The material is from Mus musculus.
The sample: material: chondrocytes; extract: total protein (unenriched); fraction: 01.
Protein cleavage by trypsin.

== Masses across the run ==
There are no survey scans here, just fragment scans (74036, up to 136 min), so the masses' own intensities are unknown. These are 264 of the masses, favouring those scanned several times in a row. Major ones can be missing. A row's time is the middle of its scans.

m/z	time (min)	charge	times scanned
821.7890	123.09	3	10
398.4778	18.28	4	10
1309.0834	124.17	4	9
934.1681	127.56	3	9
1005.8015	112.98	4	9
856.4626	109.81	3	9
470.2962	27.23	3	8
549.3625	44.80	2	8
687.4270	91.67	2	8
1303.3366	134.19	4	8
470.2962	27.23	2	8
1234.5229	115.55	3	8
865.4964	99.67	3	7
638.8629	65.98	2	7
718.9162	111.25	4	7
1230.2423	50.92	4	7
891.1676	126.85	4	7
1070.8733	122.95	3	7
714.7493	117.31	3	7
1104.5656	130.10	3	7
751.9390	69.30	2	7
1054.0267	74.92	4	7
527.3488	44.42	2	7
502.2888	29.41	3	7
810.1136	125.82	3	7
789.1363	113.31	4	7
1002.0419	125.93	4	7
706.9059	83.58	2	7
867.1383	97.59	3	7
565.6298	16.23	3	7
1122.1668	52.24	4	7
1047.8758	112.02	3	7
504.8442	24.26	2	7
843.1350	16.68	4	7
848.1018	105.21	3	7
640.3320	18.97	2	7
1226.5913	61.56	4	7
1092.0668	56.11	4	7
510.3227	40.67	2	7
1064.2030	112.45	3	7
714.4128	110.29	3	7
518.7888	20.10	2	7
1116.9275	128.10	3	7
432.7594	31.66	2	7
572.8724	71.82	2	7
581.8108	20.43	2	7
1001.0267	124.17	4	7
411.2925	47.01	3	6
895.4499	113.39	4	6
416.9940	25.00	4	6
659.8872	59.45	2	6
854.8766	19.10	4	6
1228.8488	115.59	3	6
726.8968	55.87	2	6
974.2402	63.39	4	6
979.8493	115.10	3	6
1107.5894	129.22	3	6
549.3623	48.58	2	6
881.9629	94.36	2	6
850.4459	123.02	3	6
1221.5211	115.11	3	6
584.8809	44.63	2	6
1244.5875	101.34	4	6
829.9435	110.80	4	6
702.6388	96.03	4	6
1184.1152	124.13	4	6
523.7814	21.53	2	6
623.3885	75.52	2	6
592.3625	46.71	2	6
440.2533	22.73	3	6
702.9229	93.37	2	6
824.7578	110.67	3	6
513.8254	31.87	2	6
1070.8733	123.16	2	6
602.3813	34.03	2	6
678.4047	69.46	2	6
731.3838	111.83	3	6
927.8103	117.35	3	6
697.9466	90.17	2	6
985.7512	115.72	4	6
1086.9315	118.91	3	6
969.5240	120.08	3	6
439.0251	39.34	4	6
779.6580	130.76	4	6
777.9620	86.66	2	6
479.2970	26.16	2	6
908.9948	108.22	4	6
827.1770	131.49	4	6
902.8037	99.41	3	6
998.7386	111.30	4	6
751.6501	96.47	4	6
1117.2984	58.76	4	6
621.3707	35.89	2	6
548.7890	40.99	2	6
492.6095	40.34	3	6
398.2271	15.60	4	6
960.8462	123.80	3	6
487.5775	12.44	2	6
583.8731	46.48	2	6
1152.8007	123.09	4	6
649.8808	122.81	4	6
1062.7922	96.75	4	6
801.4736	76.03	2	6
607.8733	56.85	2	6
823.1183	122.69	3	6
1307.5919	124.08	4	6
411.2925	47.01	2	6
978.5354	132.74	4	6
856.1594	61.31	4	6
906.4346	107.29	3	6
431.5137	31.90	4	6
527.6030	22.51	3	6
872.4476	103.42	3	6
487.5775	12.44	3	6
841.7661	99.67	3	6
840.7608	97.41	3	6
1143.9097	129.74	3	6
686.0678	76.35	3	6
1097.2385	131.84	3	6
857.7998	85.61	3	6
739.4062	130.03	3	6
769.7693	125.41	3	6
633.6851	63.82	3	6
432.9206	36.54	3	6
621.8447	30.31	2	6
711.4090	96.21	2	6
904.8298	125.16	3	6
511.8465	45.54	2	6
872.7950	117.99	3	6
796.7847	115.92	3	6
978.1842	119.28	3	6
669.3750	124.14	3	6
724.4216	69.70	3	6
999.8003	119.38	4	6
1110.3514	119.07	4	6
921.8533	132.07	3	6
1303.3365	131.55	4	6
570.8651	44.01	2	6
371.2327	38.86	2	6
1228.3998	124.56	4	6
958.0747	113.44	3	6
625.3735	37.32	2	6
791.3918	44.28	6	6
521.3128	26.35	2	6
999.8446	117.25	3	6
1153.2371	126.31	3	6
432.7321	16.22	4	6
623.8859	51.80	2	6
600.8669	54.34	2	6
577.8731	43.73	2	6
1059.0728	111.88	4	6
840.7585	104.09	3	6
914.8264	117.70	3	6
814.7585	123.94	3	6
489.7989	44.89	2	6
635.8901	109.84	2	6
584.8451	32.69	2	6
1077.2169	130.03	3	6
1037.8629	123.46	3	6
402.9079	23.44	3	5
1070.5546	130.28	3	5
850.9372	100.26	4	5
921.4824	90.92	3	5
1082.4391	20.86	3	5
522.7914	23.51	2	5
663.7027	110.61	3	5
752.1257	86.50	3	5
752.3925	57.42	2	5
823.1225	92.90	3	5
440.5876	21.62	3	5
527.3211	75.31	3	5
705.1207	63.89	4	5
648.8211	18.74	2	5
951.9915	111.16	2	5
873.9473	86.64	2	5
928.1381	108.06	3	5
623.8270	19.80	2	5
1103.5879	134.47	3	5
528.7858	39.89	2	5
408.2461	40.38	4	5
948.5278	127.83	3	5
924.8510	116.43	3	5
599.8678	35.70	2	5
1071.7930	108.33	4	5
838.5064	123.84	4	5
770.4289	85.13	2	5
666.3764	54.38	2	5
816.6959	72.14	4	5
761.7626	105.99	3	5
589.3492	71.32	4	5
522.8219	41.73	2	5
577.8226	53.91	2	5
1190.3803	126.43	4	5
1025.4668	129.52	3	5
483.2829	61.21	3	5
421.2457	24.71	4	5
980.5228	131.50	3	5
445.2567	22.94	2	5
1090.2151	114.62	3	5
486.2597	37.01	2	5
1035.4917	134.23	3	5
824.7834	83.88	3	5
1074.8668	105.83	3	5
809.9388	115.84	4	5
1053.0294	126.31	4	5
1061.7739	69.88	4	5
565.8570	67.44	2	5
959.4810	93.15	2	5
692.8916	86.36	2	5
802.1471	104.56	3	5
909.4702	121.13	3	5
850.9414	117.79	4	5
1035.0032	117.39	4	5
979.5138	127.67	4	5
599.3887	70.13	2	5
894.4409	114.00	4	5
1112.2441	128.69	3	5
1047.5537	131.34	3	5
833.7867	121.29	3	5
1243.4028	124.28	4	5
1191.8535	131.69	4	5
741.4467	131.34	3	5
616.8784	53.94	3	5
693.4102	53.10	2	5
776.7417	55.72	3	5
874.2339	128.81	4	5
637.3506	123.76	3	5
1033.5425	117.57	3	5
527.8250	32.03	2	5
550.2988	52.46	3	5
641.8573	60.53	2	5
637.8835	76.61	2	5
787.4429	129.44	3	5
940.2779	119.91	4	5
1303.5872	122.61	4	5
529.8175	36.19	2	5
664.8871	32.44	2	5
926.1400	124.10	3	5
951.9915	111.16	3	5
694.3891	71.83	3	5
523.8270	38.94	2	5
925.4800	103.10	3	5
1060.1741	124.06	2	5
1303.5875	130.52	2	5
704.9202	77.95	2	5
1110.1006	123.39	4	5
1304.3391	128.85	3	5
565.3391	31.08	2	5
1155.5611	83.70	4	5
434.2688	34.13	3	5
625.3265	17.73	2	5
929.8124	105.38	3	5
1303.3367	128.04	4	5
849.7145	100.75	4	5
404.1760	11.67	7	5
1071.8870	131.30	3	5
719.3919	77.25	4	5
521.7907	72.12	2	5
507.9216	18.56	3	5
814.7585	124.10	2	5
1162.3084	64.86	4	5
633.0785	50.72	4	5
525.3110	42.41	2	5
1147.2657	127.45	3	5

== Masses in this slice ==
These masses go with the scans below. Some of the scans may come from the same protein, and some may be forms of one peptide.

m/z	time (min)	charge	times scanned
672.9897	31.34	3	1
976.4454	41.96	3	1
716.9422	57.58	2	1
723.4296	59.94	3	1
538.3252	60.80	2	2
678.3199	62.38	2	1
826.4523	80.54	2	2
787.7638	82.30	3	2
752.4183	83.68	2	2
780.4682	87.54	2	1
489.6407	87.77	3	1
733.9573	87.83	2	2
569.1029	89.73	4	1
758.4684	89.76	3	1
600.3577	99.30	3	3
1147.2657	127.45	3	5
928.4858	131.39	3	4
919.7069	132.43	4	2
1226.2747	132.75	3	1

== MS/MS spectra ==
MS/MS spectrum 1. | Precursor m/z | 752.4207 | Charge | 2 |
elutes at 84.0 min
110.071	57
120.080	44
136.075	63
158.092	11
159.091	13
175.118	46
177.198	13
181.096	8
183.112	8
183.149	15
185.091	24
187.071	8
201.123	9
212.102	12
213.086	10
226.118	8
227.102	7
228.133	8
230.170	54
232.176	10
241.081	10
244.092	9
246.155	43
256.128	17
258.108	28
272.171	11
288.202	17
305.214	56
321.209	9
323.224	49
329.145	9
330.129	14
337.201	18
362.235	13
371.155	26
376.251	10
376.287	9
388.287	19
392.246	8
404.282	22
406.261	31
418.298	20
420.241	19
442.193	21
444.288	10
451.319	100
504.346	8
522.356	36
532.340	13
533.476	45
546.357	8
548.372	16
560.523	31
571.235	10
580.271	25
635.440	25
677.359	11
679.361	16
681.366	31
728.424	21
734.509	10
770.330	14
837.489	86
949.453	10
Top candidate: (ac)-AAADAEQAVLAK(tmtpro) (confidence 0.99)
Peaks accounted for: y1 (451.319), y2 (522.356), y3 (635.440), y4 (734.509), b2 (185.091), b3 (256.128), b4 (371.155), b5 (442.193), b6 (571.235), b8 (770.330), y2-H2O (504.346), a3 (228.133), AAD internal (258.108), AEQ internal (329.145), intact tag (305.214)

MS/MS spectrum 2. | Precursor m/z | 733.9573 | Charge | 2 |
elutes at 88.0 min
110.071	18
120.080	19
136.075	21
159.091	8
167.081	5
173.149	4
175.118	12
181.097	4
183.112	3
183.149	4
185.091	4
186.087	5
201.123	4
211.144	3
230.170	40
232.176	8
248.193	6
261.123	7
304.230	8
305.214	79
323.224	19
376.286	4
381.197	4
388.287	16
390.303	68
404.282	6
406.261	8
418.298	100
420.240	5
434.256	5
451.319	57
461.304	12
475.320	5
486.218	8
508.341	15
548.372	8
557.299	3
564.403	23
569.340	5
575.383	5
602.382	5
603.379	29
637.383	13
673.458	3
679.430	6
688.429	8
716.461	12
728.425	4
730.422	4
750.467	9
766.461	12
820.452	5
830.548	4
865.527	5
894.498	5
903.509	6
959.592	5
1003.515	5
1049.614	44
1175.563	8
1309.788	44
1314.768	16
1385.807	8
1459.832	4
Top candidate: (tmtpro)-IPSVSDLK(tmtpro) (confidence 0.99)
Peaks accounted for: y1 (451.319), y2 (564.403), y3 (679.430), y4 (766.461), y5 (865.527), y7 (1049.614), b1 (418.298), b3 (602.382), b6 (903.509), a1 (390.303), PSVSD internal (486.218), intact tag (305.214)
Likely interfering peptide: (tmtpro)-LGQIIEGK(tmtpro), charge 2, m/z 733.47; its peaks: b2 (475.320), y2 (508.341), b3 (603.379), y3 (637.383), b4 (716.461), y4 (750.467)

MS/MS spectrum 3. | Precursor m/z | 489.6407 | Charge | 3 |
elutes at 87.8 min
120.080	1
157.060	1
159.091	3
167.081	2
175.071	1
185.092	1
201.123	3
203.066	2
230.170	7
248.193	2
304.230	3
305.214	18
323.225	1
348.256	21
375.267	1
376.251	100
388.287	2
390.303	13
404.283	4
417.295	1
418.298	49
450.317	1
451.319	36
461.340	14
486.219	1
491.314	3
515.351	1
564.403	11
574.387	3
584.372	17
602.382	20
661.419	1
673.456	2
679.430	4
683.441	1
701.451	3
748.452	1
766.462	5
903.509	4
The same neutral mass as scan 2, at another charge and at about the same time. Shared peaks include scan 2's b1, b3, b6, y1, y2, y3 and y4.
Top candidate: (tmtpro)-IPSVSDLK(tmtpro) (confidence 0.99)
Peaks accounted for: y1 (451.319), y2 (564.403), y3 (679.430), y4 (766.462), b1 (418.298), b2 (515.351), b3 (602.382), b4 (701.451), b6 (903.509), y3-H2O (661.419), y4-H2O (748.452), b3-H2O (584.372), b4-H2O (683.441), a1 (390.303), a3 (574.387), a4 (673.456), PS-H2O internal (167.081), SD-CO internal (175.071), PS internal (185.092), SD internal (203.066), PSVSD internal (486.219), intact tag (305.214)

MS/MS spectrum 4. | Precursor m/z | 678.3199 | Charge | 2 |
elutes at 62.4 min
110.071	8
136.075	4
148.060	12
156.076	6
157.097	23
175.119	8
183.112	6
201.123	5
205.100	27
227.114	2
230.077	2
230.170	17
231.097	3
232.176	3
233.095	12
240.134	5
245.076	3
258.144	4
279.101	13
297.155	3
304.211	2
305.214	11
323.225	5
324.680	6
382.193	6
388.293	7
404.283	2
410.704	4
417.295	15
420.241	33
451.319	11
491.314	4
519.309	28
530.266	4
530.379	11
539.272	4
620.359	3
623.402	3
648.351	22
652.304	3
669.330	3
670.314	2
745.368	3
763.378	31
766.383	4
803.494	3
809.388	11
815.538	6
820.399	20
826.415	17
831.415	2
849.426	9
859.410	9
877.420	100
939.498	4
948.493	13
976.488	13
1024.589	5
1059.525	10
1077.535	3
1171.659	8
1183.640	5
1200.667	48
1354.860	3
Top candidate: (tmtpro)-DVEDGGVTME (confidence 0.99)
Peaks accounted for: y1 (148.060), y2 (279.101), b1 (420.241), b2 (519.309), b3 (648.351), b4 (763.378), b5 (820.399), b6 (877.420), b7 (976.488), b8 (1077.535), b4-H2O (745.368), b6-H2O (859.410), b8-H2O (1059.525), a2 (491.314), a3 (620.359), a6 (849.426), a7 (948.493), GV internal (157.097), VT-H2O internal (183.112), VT internal (201.123), TM-CO internal (205.100), DGG internal (230.077), TM internal (233.095), GVT-H2O internal (240.134), ED internal (245.076), GVT internal (258.144), intact tag (305.214)

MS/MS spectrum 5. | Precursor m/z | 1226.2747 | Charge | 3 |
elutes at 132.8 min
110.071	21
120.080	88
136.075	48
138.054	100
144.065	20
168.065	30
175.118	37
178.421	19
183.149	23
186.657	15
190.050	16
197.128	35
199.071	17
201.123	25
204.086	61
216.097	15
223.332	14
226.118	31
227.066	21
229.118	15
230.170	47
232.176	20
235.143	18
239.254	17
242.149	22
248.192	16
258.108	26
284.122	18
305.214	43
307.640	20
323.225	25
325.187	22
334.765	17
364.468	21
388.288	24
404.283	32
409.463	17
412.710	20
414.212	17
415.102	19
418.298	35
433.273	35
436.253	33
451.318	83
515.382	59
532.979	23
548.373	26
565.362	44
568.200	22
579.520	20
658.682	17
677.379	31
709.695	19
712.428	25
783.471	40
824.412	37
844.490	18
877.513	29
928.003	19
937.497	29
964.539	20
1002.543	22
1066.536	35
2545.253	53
Top candidate: (tmtpro)-VGTDM(ox)LEEQITAFEDYVQSMDVAAFNK(tmtpro) at M+1 (confidence 0.90)
Peaks accounted for: y1 (451.318), y2 (565.362), y3 (712.428), y4 (783.471), b1 (404.283), b4 (677.379), b5 (824.412), b6 (937.497), b7 (1066.536), b7-CH4SO (1002.543), VAA internal (242.149), imm. F (120.080), imm. Y (136.075), intact tag (305.214)

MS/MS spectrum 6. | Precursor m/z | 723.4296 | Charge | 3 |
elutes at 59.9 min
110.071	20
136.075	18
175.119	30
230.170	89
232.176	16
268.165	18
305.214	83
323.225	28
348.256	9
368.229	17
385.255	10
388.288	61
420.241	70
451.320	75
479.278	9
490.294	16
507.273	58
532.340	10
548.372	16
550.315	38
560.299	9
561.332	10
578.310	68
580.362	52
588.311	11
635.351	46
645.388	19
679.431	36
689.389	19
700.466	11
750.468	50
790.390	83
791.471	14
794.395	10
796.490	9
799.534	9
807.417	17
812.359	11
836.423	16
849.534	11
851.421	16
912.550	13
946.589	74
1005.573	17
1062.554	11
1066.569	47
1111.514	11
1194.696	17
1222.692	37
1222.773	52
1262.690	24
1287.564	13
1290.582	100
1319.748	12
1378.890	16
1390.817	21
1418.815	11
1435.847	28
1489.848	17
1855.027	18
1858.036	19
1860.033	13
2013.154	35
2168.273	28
Top candidate: (tmtpro)-DSAPDK(tmtpro)PVAVEK(tmtpro) (confidence 0.99)
Peaks accounted for: y1 (451.320), y2 (580.362), y3 (679.431), y4 (750.468), y5 (849.534), y6 (946.589), y7 (1378.890), b1 (420.241), b2 (507.273), b3 (578.310), b5 (790.390), b6 (1222.692), b7 (1319.748), b8 (1418.815), b9 (1489.848), b3-H2O (560.299), a2 (479.278), a3 (550.315), a6 (1194.696), a8 (1390.817), prec (2168.273), PVA internal (268.165), PDK(tmtpro) internal (645.388), K(tmtpro)PVA internal (700.466), PDK(tmtpro)PVA internal (912.550), intact tag (305.214)
Likely interfering peptide: (tmtpro)-AGGAQM(ox)GVMQGPMGPM(ox)GPR, charge 3, m/z 722.68; its peaks: y1 (175.119), b3 (490.294), b4 (561.332), b5 (689.389), b6 (836.423)

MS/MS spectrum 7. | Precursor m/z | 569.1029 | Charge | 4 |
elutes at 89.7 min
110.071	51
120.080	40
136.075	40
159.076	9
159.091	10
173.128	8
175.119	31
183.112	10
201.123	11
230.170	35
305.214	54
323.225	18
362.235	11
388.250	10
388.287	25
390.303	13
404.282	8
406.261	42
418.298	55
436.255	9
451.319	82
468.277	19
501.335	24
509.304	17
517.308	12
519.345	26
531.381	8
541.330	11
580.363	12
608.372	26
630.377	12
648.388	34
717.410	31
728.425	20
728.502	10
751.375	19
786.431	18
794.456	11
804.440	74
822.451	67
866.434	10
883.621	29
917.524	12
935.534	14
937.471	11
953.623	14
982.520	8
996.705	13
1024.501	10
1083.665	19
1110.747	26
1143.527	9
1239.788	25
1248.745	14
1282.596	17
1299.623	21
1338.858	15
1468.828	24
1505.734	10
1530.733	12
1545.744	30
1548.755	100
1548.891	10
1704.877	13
Top candidate: (tmtpro)-ITESSIVENLK(tmtpro)K(tmtpro) (confidence 0.99)
Peaks accounted for: y1 (451.319), y2 (883.621), y3 (996.705), y4 (1110.747), y5 (1239.788), y6 (1338.858), b1 (418.298), b2 (519.345), b3 (648.388), b5 (822.451), b6 (935.534), b2-H2O (501.335), b3-H2O (630.377), b4-H2O (717.410), b5-H2O (804.440), b6-H2O (917.524), a1 (390.303), a5 (794.456), intact tag (305.214)

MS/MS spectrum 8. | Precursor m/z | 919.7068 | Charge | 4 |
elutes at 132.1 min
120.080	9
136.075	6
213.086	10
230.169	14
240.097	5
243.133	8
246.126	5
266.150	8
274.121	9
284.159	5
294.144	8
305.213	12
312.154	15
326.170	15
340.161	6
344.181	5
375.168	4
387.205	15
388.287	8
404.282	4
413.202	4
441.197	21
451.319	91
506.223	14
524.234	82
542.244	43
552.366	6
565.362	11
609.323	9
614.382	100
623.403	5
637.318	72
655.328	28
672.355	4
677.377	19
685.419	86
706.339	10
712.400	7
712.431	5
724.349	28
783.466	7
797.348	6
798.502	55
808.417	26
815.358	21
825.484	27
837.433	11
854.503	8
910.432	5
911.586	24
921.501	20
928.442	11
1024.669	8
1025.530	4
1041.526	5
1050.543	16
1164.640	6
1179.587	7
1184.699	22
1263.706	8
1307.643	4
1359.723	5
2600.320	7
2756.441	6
Top candidate: (tmtpro)-VGTDMLEEQITAFEDYVQSM(ox)DVAAFNK(tmtpro) (confidence 0.90)
Peaks accounted for: y1 (451.319), y2 (565.362), y3 (712.431), y4 (783.466), y5 (854.503), b1 (404.282), b4 (677.377), b5 (808.417), b6 (921.501), b7 (1050.543), b8 (1179.587), b9 (1307.643), DYVQ internal (506.223), imm. F (120.080), imm. Y (136.075), intact tag (305.213)
Likely interfering peptide: (tmtpro)-YMLLPNQVWDSIIQQATK(tmtpro), charge 3, m/z 919.52; its peaks: y2 (552.366), y3 (623.403), b3 (712.400), b4 (825.484), b7 (1164.640), b8 (1263.706)

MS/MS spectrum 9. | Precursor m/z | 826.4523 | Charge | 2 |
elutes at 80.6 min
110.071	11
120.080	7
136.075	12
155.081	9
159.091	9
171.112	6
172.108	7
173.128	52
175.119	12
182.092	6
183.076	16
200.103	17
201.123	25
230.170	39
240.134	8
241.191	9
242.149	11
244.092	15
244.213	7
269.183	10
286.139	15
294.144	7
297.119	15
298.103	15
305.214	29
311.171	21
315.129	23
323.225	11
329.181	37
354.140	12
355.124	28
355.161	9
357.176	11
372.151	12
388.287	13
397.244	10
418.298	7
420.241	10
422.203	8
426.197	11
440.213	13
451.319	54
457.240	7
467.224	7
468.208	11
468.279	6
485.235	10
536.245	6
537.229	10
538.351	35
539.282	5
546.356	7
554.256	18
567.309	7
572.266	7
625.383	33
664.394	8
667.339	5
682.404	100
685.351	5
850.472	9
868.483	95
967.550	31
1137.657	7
Top candidate: SIQADGLVWGSSK(tmtpro) (confidence 0.99)
Peaks accounted for: y1 (451.319), y2 (538.351), y3 (625.383), y4 (682.404), y5 (868.483), y6 (967.550), y8 (1137.657), b2 (201.123), b3 (329.181), b6 (572.266), b7 (685.351), y4-H2O (664.394), y5-H2O (850.472), b3-H2O (311.171), b6-H2O (554.256), b7-H2O (667.339), a2 (173.128), GL internal (171.112), QA-CO internal (172.108), QA internal (200.103), IQ internal (242.149), ADG internal (244.092), DGL internal (286.139), QAD internal (315.129), ADGL internal (357.176), QADG internal (372.151), imm. W (159.091), intact tag (305.214)

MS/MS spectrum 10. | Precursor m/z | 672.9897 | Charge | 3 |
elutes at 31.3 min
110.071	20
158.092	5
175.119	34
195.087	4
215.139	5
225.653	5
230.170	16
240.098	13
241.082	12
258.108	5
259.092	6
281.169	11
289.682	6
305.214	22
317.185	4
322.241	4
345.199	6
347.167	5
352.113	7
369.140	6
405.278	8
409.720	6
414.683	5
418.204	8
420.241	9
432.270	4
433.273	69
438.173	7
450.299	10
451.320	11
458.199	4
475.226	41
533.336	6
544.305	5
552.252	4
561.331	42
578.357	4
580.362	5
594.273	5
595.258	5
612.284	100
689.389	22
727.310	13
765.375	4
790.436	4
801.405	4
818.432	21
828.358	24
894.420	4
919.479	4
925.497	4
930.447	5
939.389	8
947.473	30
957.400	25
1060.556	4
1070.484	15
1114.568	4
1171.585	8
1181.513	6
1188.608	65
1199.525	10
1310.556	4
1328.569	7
Top candidate: (tmtpro)-QQQEELETDHGAGDR (confidence 0.99)
Peaks accounted for: y1 (175.119), y3 (347.167), y4 (418.204), y5 (475.226), y6 (612.284), y7 (727.310), y8 (828.358), y8++ (414.683), y9 (957.400), y10 (1070.484), y11 (1199.525), y12 (1328.569), b1 (433.273), b2 (561.331), b3 (689.389), b4 (818.432), b5 (947.473), b6 (1060.556), y1-NH3 (158.092), y5-NH3 (458.199), y6-H2O (594.273), y6-NH3 (595.258), y9-H2O (939.389), y11-H2O (1181.513), y12-H2O (1310.556), b2-NH3 (544.305), b4-NH3 (801.405), b5-NH3 (930.447), b7-H2O (1171.585), a1 (405.278), a2 (533.336), a4 (790.436), a5 (919.479), HG internal (195.087), QE-H2O internal (240.098), EE-H2O internal (241.082), QE internal (258.108), EE internal (259.092), imm. H (110.071), intact tag (305.214)

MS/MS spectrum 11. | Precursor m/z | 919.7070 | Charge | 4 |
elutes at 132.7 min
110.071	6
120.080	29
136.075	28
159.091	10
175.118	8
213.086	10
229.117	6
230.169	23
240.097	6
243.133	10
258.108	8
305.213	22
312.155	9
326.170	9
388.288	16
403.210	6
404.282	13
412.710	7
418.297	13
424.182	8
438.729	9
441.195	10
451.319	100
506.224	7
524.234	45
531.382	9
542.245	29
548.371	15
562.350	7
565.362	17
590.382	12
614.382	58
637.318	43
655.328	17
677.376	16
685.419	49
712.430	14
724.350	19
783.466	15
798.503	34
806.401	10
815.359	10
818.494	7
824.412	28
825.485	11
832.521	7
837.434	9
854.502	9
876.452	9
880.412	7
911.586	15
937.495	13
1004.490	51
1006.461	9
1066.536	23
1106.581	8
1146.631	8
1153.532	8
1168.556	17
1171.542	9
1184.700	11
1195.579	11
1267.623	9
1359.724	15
Same precursor as scan 8. A modification may sit on another residue here, which would move the fragments between the two sites. Recurring here: scan 8's b1, b4, y1, y2, y3, y4 and y5.
Top candidate: (tmtpro)-VGTDM(ox)LEEQITAFEDYVQSMDVAAFNK(tmtpro) (confidence 0.90)
Peaks accounted for: y1 (451.319), y2 (565.362), y3 (712.430), y4 (783.466), y5 (854.502), b1 (404.282), b3 (562.350), b4 (677.376), b5 (824.412), b6 (937.495), b7 (1066.536), b8 (1195.579), b5-H2O (806.401), DYVQ internal (506.224), imm. F (120.080), imm. Y (136.075), intact tag (305.213)

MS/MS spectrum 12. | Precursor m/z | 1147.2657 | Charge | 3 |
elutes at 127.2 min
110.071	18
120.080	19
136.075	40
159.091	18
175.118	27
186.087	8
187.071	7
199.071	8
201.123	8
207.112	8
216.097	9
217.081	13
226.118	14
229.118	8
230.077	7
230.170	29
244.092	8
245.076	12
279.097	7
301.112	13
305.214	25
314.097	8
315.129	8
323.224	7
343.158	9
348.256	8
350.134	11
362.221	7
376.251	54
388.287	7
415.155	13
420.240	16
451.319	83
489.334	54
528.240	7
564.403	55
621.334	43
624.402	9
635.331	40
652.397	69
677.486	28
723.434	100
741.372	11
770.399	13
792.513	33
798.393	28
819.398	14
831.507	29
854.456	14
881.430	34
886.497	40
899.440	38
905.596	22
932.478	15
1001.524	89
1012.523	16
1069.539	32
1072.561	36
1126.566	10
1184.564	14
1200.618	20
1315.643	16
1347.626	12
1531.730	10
Top candidate: (tmtpro)-ALYAYDAQDTDELSFNANDIIDIIK(tmtpro) (confidence 0.99)
Peaks accounted for: y1 (451.319), y2 (564.403), y3 (677.486), y4 (792.513), y5 (905.596), b1 (376.251), b2 (489.334), b3 (652.397), b4 (723.434), b5 (886.497), b6 (1001.524), b7 (1072.561), b8 (1200.618), b9 (1315.643), b11 (1531.730), a1 (348.256), a3 (624.402), NA internal (186.087), DA internal (187.071), DT-H2O internal (199.071), LS internal (201.123), QD-CO internal (216.097), DT internal (217.081), DI internal (229.118), ND internal (230.077), QD internal (244.092), DE internal (245.076), YD internal (279.097), AND internal (301.112), DAQ internal (315.129), NDI internal (343.158), AYD internal (350.134), NAND internal (415.155), imm. F (120.080), imm. Y (136.075), intact tag (305.214)
Likely interfering peptide: (tmtpro)-DTNYTLNTDSLDWALYDHLM(ox)DFLADR, charge 3, m/z 1146.88; its peaks: y1 (175.118), y5 (621.334), b3 (635.331), b4 (798.393), b5 (899.440), b6 (1012.523), b7 (1126.566)

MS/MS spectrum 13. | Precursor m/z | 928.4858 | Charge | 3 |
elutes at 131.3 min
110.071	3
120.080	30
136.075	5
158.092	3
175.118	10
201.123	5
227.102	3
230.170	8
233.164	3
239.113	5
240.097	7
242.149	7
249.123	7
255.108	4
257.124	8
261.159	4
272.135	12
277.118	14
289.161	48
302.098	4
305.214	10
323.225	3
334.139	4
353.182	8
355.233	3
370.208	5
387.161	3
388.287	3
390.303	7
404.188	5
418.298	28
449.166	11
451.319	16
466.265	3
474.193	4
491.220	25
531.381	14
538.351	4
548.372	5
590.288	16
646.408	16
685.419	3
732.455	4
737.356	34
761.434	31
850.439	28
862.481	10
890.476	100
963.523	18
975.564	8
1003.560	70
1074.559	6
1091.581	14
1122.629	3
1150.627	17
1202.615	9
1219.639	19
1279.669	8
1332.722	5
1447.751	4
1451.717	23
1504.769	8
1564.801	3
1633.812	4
Top candidate: (tmtpro)-ILDDEIFEGDIQQLLFVSDNR (confidence 0.99)
Peaks accounted for: y1 (175.118), y2 (289.161), y3 (404.188), y4 (491.220), y5 (590.288), y6 (737.356), y7 (850.439), y8 (963.523), y9 (1091.581), y10 (1219.639), y11 (1332.722), y12 (1447.751), y13 (1504.769), y14 (1633.812), b1 (418.298), b2 (531.381), b3 (646.408), b4 (761.434), b5 (890.476), b6 (1003.560), b7 (1150.627), b8 (1279.669), b10 (1451.717), b11 (1564.801), y1-NH3 (158.092), y2-NH3 (272.135), y3-NH3 (387.161), y4-NH3 (474.193), y9-NH3 (1074.559), y10-NH3 (1202.615), a1 (390.303), a5 (862.481), a6 (975.564), a7 (1122.629), IF-CO internal (233.164), IQ internal (242.149), FE-CO internal (249.123), QQ internal (257.124), IF internal (261.159), FE internal (277.118), EGD internal (302.098), FEG internal (334.139), QLL internal (355.233), IQQ internal (370.208), FEGD internal (449.166), imm. F (120.080), intact tag (305.214)

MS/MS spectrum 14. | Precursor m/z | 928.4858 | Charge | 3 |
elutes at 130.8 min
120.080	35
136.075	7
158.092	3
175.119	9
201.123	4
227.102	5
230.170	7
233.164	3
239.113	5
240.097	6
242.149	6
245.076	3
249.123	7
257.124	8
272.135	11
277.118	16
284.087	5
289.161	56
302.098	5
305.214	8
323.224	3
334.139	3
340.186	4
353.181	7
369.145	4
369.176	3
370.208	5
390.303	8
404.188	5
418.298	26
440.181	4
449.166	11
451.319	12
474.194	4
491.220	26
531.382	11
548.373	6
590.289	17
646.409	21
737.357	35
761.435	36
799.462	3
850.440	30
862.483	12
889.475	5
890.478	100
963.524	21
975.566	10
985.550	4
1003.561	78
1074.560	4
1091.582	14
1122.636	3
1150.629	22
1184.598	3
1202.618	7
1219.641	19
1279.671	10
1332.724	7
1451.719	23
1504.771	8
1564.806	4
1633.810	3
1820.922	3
Same precursor as scan 13. The peaks in common include that scan's y6, y7, y8, y9, y10, y11, y13 and y14.
Top candidate: (tmtpro)-ILDDEIFEGDIQQLLFVSDNR (confidence 0.99)
Peaks accounted for: y1 (175.119), y2 (289.161), y3 (404.188), y4 (491.220), y5 (590.289), y6 (737.357), y7 (850.440), y8 (963.524), y9 (1091.582), y10 (1219.641), y11 (1332.724), y13 (1504.771), y14 (1633.810), b1 (418.298), b2 (531.382), b3 (646.409), b4 (761.435), b5 (890.478), b6 (1003.561), b7 (1150.629), b8 (1279.671), b10 (1451.719), b11 (1564.806), b13 (1820.922), y1-NH3 (158.092), y2-NH3 (272.135), y4-NH3 (474.194), y9-NH3 (1074.560), y10-NH3 (1202.618), b6-H2O (985.550), a1 (390.303), a5 (862.483), a6 (975.566), a7 (1122.636), IQ internal (242.149), DE internal (245.076), FE-CO internal (249.123), QQ internal (257.124), FE internal (277.118), EGD-H2O internal (284.087), EGD internal (302.098), FEG internal (334.139), IQQ internal (370.208), FEGD internal (449.166), imm. F (120.080), intact tag (305.214)

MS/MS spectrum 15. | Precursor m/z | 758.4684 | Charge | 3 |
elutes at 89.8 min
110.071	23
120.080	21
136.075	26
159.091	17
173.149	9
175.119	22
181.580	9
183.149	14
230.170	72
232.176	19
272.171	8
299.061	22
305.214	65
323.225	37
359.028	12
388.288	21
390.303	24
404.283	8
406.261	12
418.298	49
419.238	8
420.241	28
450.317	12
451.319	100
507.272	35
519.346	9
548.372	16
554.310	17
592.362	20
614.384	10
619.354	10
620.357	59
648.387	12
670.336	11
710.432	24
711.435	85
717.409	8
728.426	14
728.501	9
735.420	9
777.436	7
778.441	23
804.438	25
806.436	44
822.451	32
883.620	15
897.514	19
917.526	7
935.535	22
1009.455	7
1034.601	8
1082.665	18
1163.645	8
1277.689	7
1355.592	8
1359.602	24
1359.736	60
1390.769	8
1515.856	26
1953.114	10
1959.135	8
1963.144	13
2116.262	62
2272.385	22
Same neutral mass as scan 7, at another charge and at about the same time. Shared peaks include that scan's b1, b2, b3, b5, b6, y1 and y2.
Top candidate: (tmtpro)-ITESSIVENLK(tmtpro)K(tmtpro) (confidence 0.99)
Peaks accounted for: y1 (451.319), y2 (883.620), b1 (418.298), b2 (519.346), b3 (648.387), b4 (735.420), b5 (822.451), b6 (935.535), b7 (1034.601), b8 (1163.645), b9 (1277.689), b10 (1390.769), b4-H2O (717.409), b5-H2O (804.438), b6-H2O (917.526), a1 (390.303), intact tag (305.214)
Likely interfering peptide: (tmtpro)-DSLWPYK(tmtpro), charge 2, m/z 758.94; its peaks: b2 (507.272), y2 (614.384), b3 (620.357), y3 (711.435), b4 (806.436), y4 (897.514)

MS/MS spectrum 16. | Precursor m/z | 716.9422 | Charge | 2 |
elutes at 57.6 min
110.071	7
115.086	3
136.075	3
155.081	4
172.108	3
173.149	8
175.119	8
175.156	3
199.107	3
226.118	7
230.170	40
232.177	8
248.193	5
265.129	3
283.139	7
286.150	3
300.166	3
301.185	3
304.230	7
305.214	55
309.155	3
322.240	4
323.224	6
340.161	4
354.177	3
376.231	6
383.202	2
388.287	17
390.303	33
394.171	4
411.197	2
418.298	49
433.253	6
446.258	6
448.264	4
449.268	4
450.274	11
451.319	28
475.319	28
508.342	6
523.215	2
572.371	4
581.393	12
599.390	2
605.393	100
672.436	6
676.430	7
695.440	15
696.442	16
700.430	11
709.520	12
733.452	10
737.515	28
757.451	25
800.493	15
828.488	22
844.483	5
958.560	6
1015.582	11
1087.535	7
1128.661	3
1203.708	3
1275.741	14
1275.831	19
Top candidate: (tmtpro)-LGPQGAPGK(tmtpro) (confidence 0.50); or (tmtpro)-IGPQGAPGK(tmtpro) (confidence 0.50)
I/L variants: identical fragment masses.
Fragments explained for the leading candidate: y1 (451.319), y2 (508.342), y3 (605.393), y4 (676.430), y5 (733.452), y7 (958.560), y8 (1015.582), b1 (418.298), b2 (475.319), b3 (572.371), b4 (700.430), b5 (757.451), b6 (828.488), y6-NH3 (844.483), a1 (390.303), a4 (672.436), a6 (800.493), GP internal (155.081), PQ internal (226.118), GPQ internal (283.139), GPQG internal (340.161), PQGA internal (354.177), intact tag (305.214)

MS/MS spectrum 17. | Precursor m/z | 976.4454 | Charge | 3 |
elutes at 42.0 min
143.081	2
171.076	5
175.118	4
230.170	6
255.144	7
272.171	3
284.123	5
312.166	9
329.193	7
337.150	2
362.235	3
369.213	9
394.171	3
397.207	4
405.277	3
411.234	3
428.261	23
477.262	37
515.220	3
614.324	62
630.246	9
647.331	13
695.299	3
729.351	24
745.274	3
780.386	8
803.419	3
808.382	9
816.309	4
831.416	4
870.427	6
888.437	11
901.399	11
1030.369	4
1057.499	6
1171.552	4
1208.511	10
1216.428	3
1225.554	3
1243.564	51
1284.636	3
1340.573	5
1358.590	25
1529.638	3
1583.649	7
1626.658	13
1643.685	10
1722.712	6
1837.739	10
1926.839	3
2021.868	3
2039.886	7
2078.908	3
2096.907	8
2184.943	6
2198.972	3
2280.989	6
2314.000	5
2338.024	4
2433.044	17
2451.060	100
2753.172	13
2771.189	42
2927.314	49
Top candidate: (tmtpro)-GDP(ox)GPSGP(ox)P(ox)GIP(ox)GDDGERGDDGEVGPR (confidence 0.75)
Peaks accounted for: y1 (175.118), y2 (272.171), y3 (329.193), y4 (428.261), y6 (614.324), y7 (729.351), y9 (901.399), y10 (1057.499), y12 (1243.564), y13 (1358.590), y16 (1643.685), y19 (1926.839), y20 (2039.886), y21 (2096.907), y23 (2280.989), y24 (2338.024), y25 (2451.060), b1 (362.235), b2 (477.262), b4 (647.331), b6 (831.416), b7 (888.437), b10 (1171.552), b11 (1284.636), b20 (2198.972), b21 (2314.000), y2-NH3 (255.144), y3-NH3 (312.166), y4-NH3 (411.234), y12-H2O (1225.554), y13-H2O (1340.573), y16-NH3 (1626.658), y20-H2O (2021.868), y21-H2O (2078.908), y25-H2O (2433.044), b7-H2O (870.427), a6 (803.419), prec (2927.314), P(ox)G-CO internal (143.081), P(ox)G internal (171.076), GP(ox)P(ox) internal (284.123), P(ox)P(ox)GI internal (397.207)

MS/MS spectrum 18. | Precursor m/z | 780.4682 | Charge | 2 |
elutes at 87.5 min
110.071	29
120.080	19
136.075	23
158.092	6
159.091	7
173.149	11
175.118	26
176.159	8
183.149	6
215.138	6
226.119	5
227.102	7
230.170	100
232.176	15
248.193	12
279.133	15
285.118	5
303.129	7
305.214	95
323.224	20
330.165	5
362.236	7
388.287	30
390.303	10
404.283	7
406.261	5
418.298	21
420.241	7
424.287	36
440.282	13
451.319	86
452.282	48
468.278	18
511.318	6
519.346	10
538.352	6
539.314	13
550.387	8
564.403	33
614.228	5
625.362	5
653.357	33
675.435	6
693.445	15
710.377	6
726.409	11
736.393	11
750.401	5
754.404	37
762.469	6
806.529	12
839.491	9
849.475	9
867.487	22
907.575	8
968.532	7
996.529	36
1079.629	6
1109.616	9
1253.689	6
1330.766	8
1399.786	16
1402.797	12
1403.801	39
Top candidate: (tmtpro)-FSNTLELK(tmtpro) (confidence 0.99)
Peaks accounted for: y1 (451.319), y2 (564.403), y3 (693.445), y4 (806.529), y5 (907.575), y6++ (511.318), b1 (452.282), b2 (539.314), b3 (653.357), b4 (754.404), b5 (867.487), b6 (996.529), b7 (1109.616), y3-H2O (675.435), b4-H2O (736.393), b5-H2O (849.475), a1 (424.287), a3 (625.362), a4 (726.409), a5 (839.491), a6 (968.532), SNT-H2O internal (285.118), SNT internal (303.129), imm. F (120.080), intact tag (305.214)

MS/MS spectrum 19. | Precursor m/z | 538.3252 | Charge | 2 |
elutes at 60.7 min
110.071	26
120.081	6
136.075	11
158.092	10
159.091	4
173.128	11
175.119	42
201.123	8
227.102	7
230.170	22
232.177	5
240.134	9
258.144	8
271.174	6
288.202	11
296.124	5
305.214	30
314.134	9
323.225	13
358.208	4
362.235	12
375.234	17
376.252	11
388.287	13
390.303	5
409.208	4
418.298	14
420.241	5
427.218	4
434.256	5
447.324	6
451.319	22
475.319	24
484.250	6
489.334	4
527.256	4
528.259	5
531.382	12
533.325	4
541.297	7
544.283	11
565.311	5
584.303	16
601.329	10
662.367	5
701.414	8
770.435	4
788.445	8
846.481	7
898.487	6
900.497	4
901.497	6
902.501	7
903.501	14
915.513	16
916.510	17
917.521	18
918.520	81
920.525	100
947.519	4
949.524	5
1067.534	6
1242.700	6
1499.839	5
Top candidate: (tmtpro)-GIPESLR (confidence 0.98)
Peaks accounted for: y1 (175.119), y2 (288.202), y3 (375.234), y5 (601.329), b1 (362.235), b2 (475.319), b4 (701.414), b5 (788.445), y1-NH3 (158.092), y2-NH3 (271.174), y3-NH3 (358.208), y5-NH3 (584.303), b5-H2O (770.435), a2 (447.324), PES-H2O internal (296.124), PES internal (314.134), IPES internal (427.218), intact tag (305.214)

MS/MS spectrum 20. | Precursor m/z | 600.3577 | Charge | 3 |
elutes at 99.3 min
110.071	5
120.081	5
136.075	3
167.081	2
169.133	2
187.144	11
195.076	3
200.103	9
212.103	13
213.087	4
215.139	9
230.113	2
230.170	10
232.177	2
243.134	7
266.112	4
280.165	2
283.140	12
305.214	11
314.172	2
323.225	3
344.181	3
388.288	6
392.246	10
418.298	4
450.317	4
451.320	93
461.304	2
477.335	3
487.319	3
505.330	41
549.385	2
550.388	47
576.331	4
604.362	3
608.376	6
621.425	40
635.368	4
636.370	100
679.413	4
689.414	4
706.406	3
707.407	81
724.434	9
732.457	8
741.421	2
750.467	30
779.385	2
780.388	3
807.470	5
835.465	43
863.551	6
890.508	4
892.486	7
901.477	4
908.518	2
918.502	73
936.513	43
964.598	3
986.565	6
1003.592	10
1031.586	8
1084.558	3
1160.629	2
Top candidate: (tmtpro)-SLMAQTLEAVK(tmtpro) (confidence 0.99)
Peaks accounted for: y1 (451.320), y2 (550.388), y3 (621.425), y4 (750.467), y5 (863.551), y6 (964.598), b1 (392.246), b2 (505.330), b3 (636.370), b4 (707.407), b5 (835.465), b6 (936.513), y4-H2O (732.457), b2-H2O (487.319), b6-H2O (918.502), b7-H2O (1031.586), b8-H2O (1160.629), a2 (477.335), a3 (608.376), a4 (679.413), a5 (807.470), a6 (908.518), TL-CO internal (187.144), AQ internal (200.103), QT-H2O internal (212.103), TL internal (215.139), QT internal (230.113), LE internal (243.134), LEA internal (314.172), TLE internal (344.181), intact tag (305.214)

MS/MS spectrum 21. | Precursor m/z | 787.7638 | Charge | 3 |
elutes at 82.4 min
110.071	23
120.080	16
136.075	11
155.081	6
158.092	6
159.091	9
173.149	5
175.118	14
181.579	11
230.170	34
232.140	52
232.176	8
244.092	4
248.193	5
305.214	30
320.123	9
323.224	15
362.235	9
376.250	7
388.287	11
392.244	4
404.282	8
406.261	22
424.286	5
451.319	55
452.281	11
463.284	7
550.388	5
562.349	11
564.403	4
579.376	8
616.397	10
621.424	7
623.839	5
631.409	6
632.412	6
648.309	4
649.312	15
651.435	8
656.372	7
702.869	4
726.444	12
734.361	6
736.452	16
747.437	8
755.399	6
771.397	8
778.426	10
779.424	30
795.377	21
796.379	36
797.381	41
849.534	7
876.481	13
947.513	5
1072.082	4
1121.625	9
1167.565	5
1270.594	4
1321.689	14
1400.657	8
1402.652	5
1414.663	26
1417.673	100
Top candidate: (tmtpro)-TPLMEAAENNHLDAVK(tmtpro) (confidence 0.99)
Peaks accounted for: y1 (451.319), y2 (550.388), y3 (621.424), y4 (736.452), y5 (849.534), b1 (406.261), b3 (616.397), b4 (747.437), b5 (876.481), b6 (947.513), imm. H (110.071), intact tag (305.214)
Likely interfering peptide: (tmtpro)-GTVTDFPGFDGR, charge 2, m/z 786.90; its peaks: y1 (175.118), y2 (232.140), b2 (463.284), b3 (562.349), y6 (648.309), b5 (778.426), y7 (795.377)

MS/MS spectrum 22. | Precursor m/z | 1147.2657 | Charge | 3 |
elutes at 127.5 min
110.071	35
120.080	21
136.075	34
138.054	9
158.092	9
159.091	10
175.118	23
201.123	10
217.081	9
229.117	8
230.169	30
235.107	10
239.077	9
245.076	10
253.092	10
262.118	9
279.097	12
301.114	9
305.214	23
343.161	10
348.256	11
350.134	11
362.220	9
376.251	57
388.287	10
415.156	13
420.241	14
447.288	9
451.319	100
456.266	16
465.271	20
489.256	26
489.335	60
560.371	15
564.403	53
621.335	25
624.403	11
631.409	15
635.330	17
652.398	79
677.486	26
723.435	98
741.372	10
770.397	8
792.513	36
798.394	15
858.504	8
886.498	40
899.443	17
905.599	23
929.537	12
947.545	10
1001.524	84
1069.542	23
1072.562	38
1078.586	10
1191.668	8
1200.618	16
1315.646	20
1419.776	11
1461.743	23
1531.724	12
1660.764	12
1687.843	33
The same precursor as scan 12 and at about the same time. Recurring here: that scan's b8, b9, b11, y1, y2, y3, y4 and y5.
Top candidate: (tmtpro)-ALYAYDAQDTDELSFNANDIIDIIK(tmtpro) (confidence 0.99)
Peaks accounted for: y1 (451.319), y2 (564.403), y3 (677.486), y4 (792.513), y5 (905.599), b1 (376.251), b2 (489.335), b3 (652.398), b4 (723.435), b5 (886.498), b6 (1001.524), b7 (1072.562), b8 (1200.618), b9 (1315.646), b11 (1531.724), b12 (1660.764), a1 (348.256), a3 (624.403), a5 (858.504), LS internal (201.123), DT internal (217.081), DI internal (229.117), YA internal (235.107), DE internal (245.076), FN internal (262.118), YD internal (279.097), AND internal (301.114), NDI internal (343.161), AYD internal (350.134), NAND internal (415.156), imm. F (120.080), imm. Y (136.075), intact tag (305.214)
Likely interfering peptide: (tmtpro)-DTNYTLNTDSLDWALYDHLM(ox)DFLADR, charge 3, m/z 1146.88; its peaks: y1 (175.118), y5 (621.335), b3 (635.330), b4 (798.394), b5 (899.443)

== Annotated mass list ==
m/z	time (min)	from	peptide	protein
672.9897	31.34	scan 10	(tmtpro)-QQQEELETDHGAGDR	Bysl
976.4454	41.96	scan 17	(tmtpro)-GDP(ox)GPSGP(ox)P(ox)GIP(ox)GDDGERGDDGEVGPR (uncertain)	Col5a1, if the peptide is right
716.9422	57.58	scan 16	(tmtpro)-LGPQGAPGK(tmtpro) (I or L uncertain)	Col5a1 (or a close relative)
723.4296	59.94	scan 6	(tmtpro)-DSAPDK(tmtpro)PVAVEK(tmtpro)	Ehmt1
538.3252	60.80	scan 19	(tmtpro)-GIPESLR	Tbc1d8 (or a close relative)
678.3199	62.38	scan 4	(tmtpro)-DVEDGGVTME	Bysl
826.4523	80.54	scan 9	SIQADGLVWGSSK(tmtpro)	Eef1b
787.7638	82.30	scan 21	(tmtpro)-TPLMEAAENNHLDAVK(tmtpro)	Ehmt1
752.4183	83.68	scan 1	(ac)-AAADAEQAVLAK(tmtpro)	Ehmt1
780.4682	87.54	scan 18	(tmtpro)-FSNTLELK(tmtpro)	Myo1e
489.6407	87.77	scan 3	(tmtpro)-IPSVSDLK(tmtpro)	Gfm1
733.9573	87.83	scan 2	(tmtpro)-IPSVSDLK(tmtpro)	Gfm1
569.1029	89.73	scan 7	(tmtpro)-ITESSIVENLK(tmtpro)K(tmtpro)	Myo1e
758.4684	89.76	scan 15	(tmtpro)-ITESSIVENLK(tmtpro)K(tmtpro)	Myo1e
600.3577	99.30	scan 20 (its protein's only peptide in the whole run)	(tmtpro)-SLMAQTLEAVK(tmtpro)	Mrps7 (rests on one peptide)
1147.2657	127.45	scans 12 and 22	(tmtpro)-ALYAYDAQDTDELSFNANDIIDIIK(tmtpro)	Myo1e
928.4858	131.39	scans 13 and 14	(tmtpro)-ILDDEIFEGDIQQLLFVSDNR	Col5a1
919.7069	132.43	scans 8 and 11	(tmtpro)-VGTDM(ox)LEEQITAFEDYVQSMDVAAFNK(tmtpro)	Eef1b
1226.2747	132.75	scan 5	(tmtpro)-VGTDM(ox)LEEQITAFEDYVQSMDVAAFNK(tmtpro) at M+1	Eef1b

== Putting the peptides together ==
- Scans 1, 6 and 21: 3 peptides of Histone-lysine N-methyltransferase EHMT1 (Ehmt1, Q5DW34). These scans cover residues 2-13, 806-821 and 995-1006 of its 1296 residues.
- Scans 4 and 10: 2 peptides of Bystin (Bysl, O54825). These scans cover residues 63-77 and 427-436 of its 436 residues.
- Scans 5, 8, 9 and 11: 2 peptides of Elongation factor 1-beta (Eef1b, O70251). These scans cover residues 164-176 and 198-224 of its 225 residues.
- Scans 7, 12, 15, 18 and 22: 3 peptides of Unconventional myosin-Ie (Myo1e, E9Q634). These scans cover residues 30-41, 873-880 and 1057-1081 of its 1107 residues.
- Scans 13, 14 and 16: 2 peptides of Collagen alpha-1(V) chain (Col5a1, O88207). These scans cover residues 211-231 and 1425-1433 of its 1838 residues. 1 of the peptides could also come from a close relative. Scan 17 may belong here too.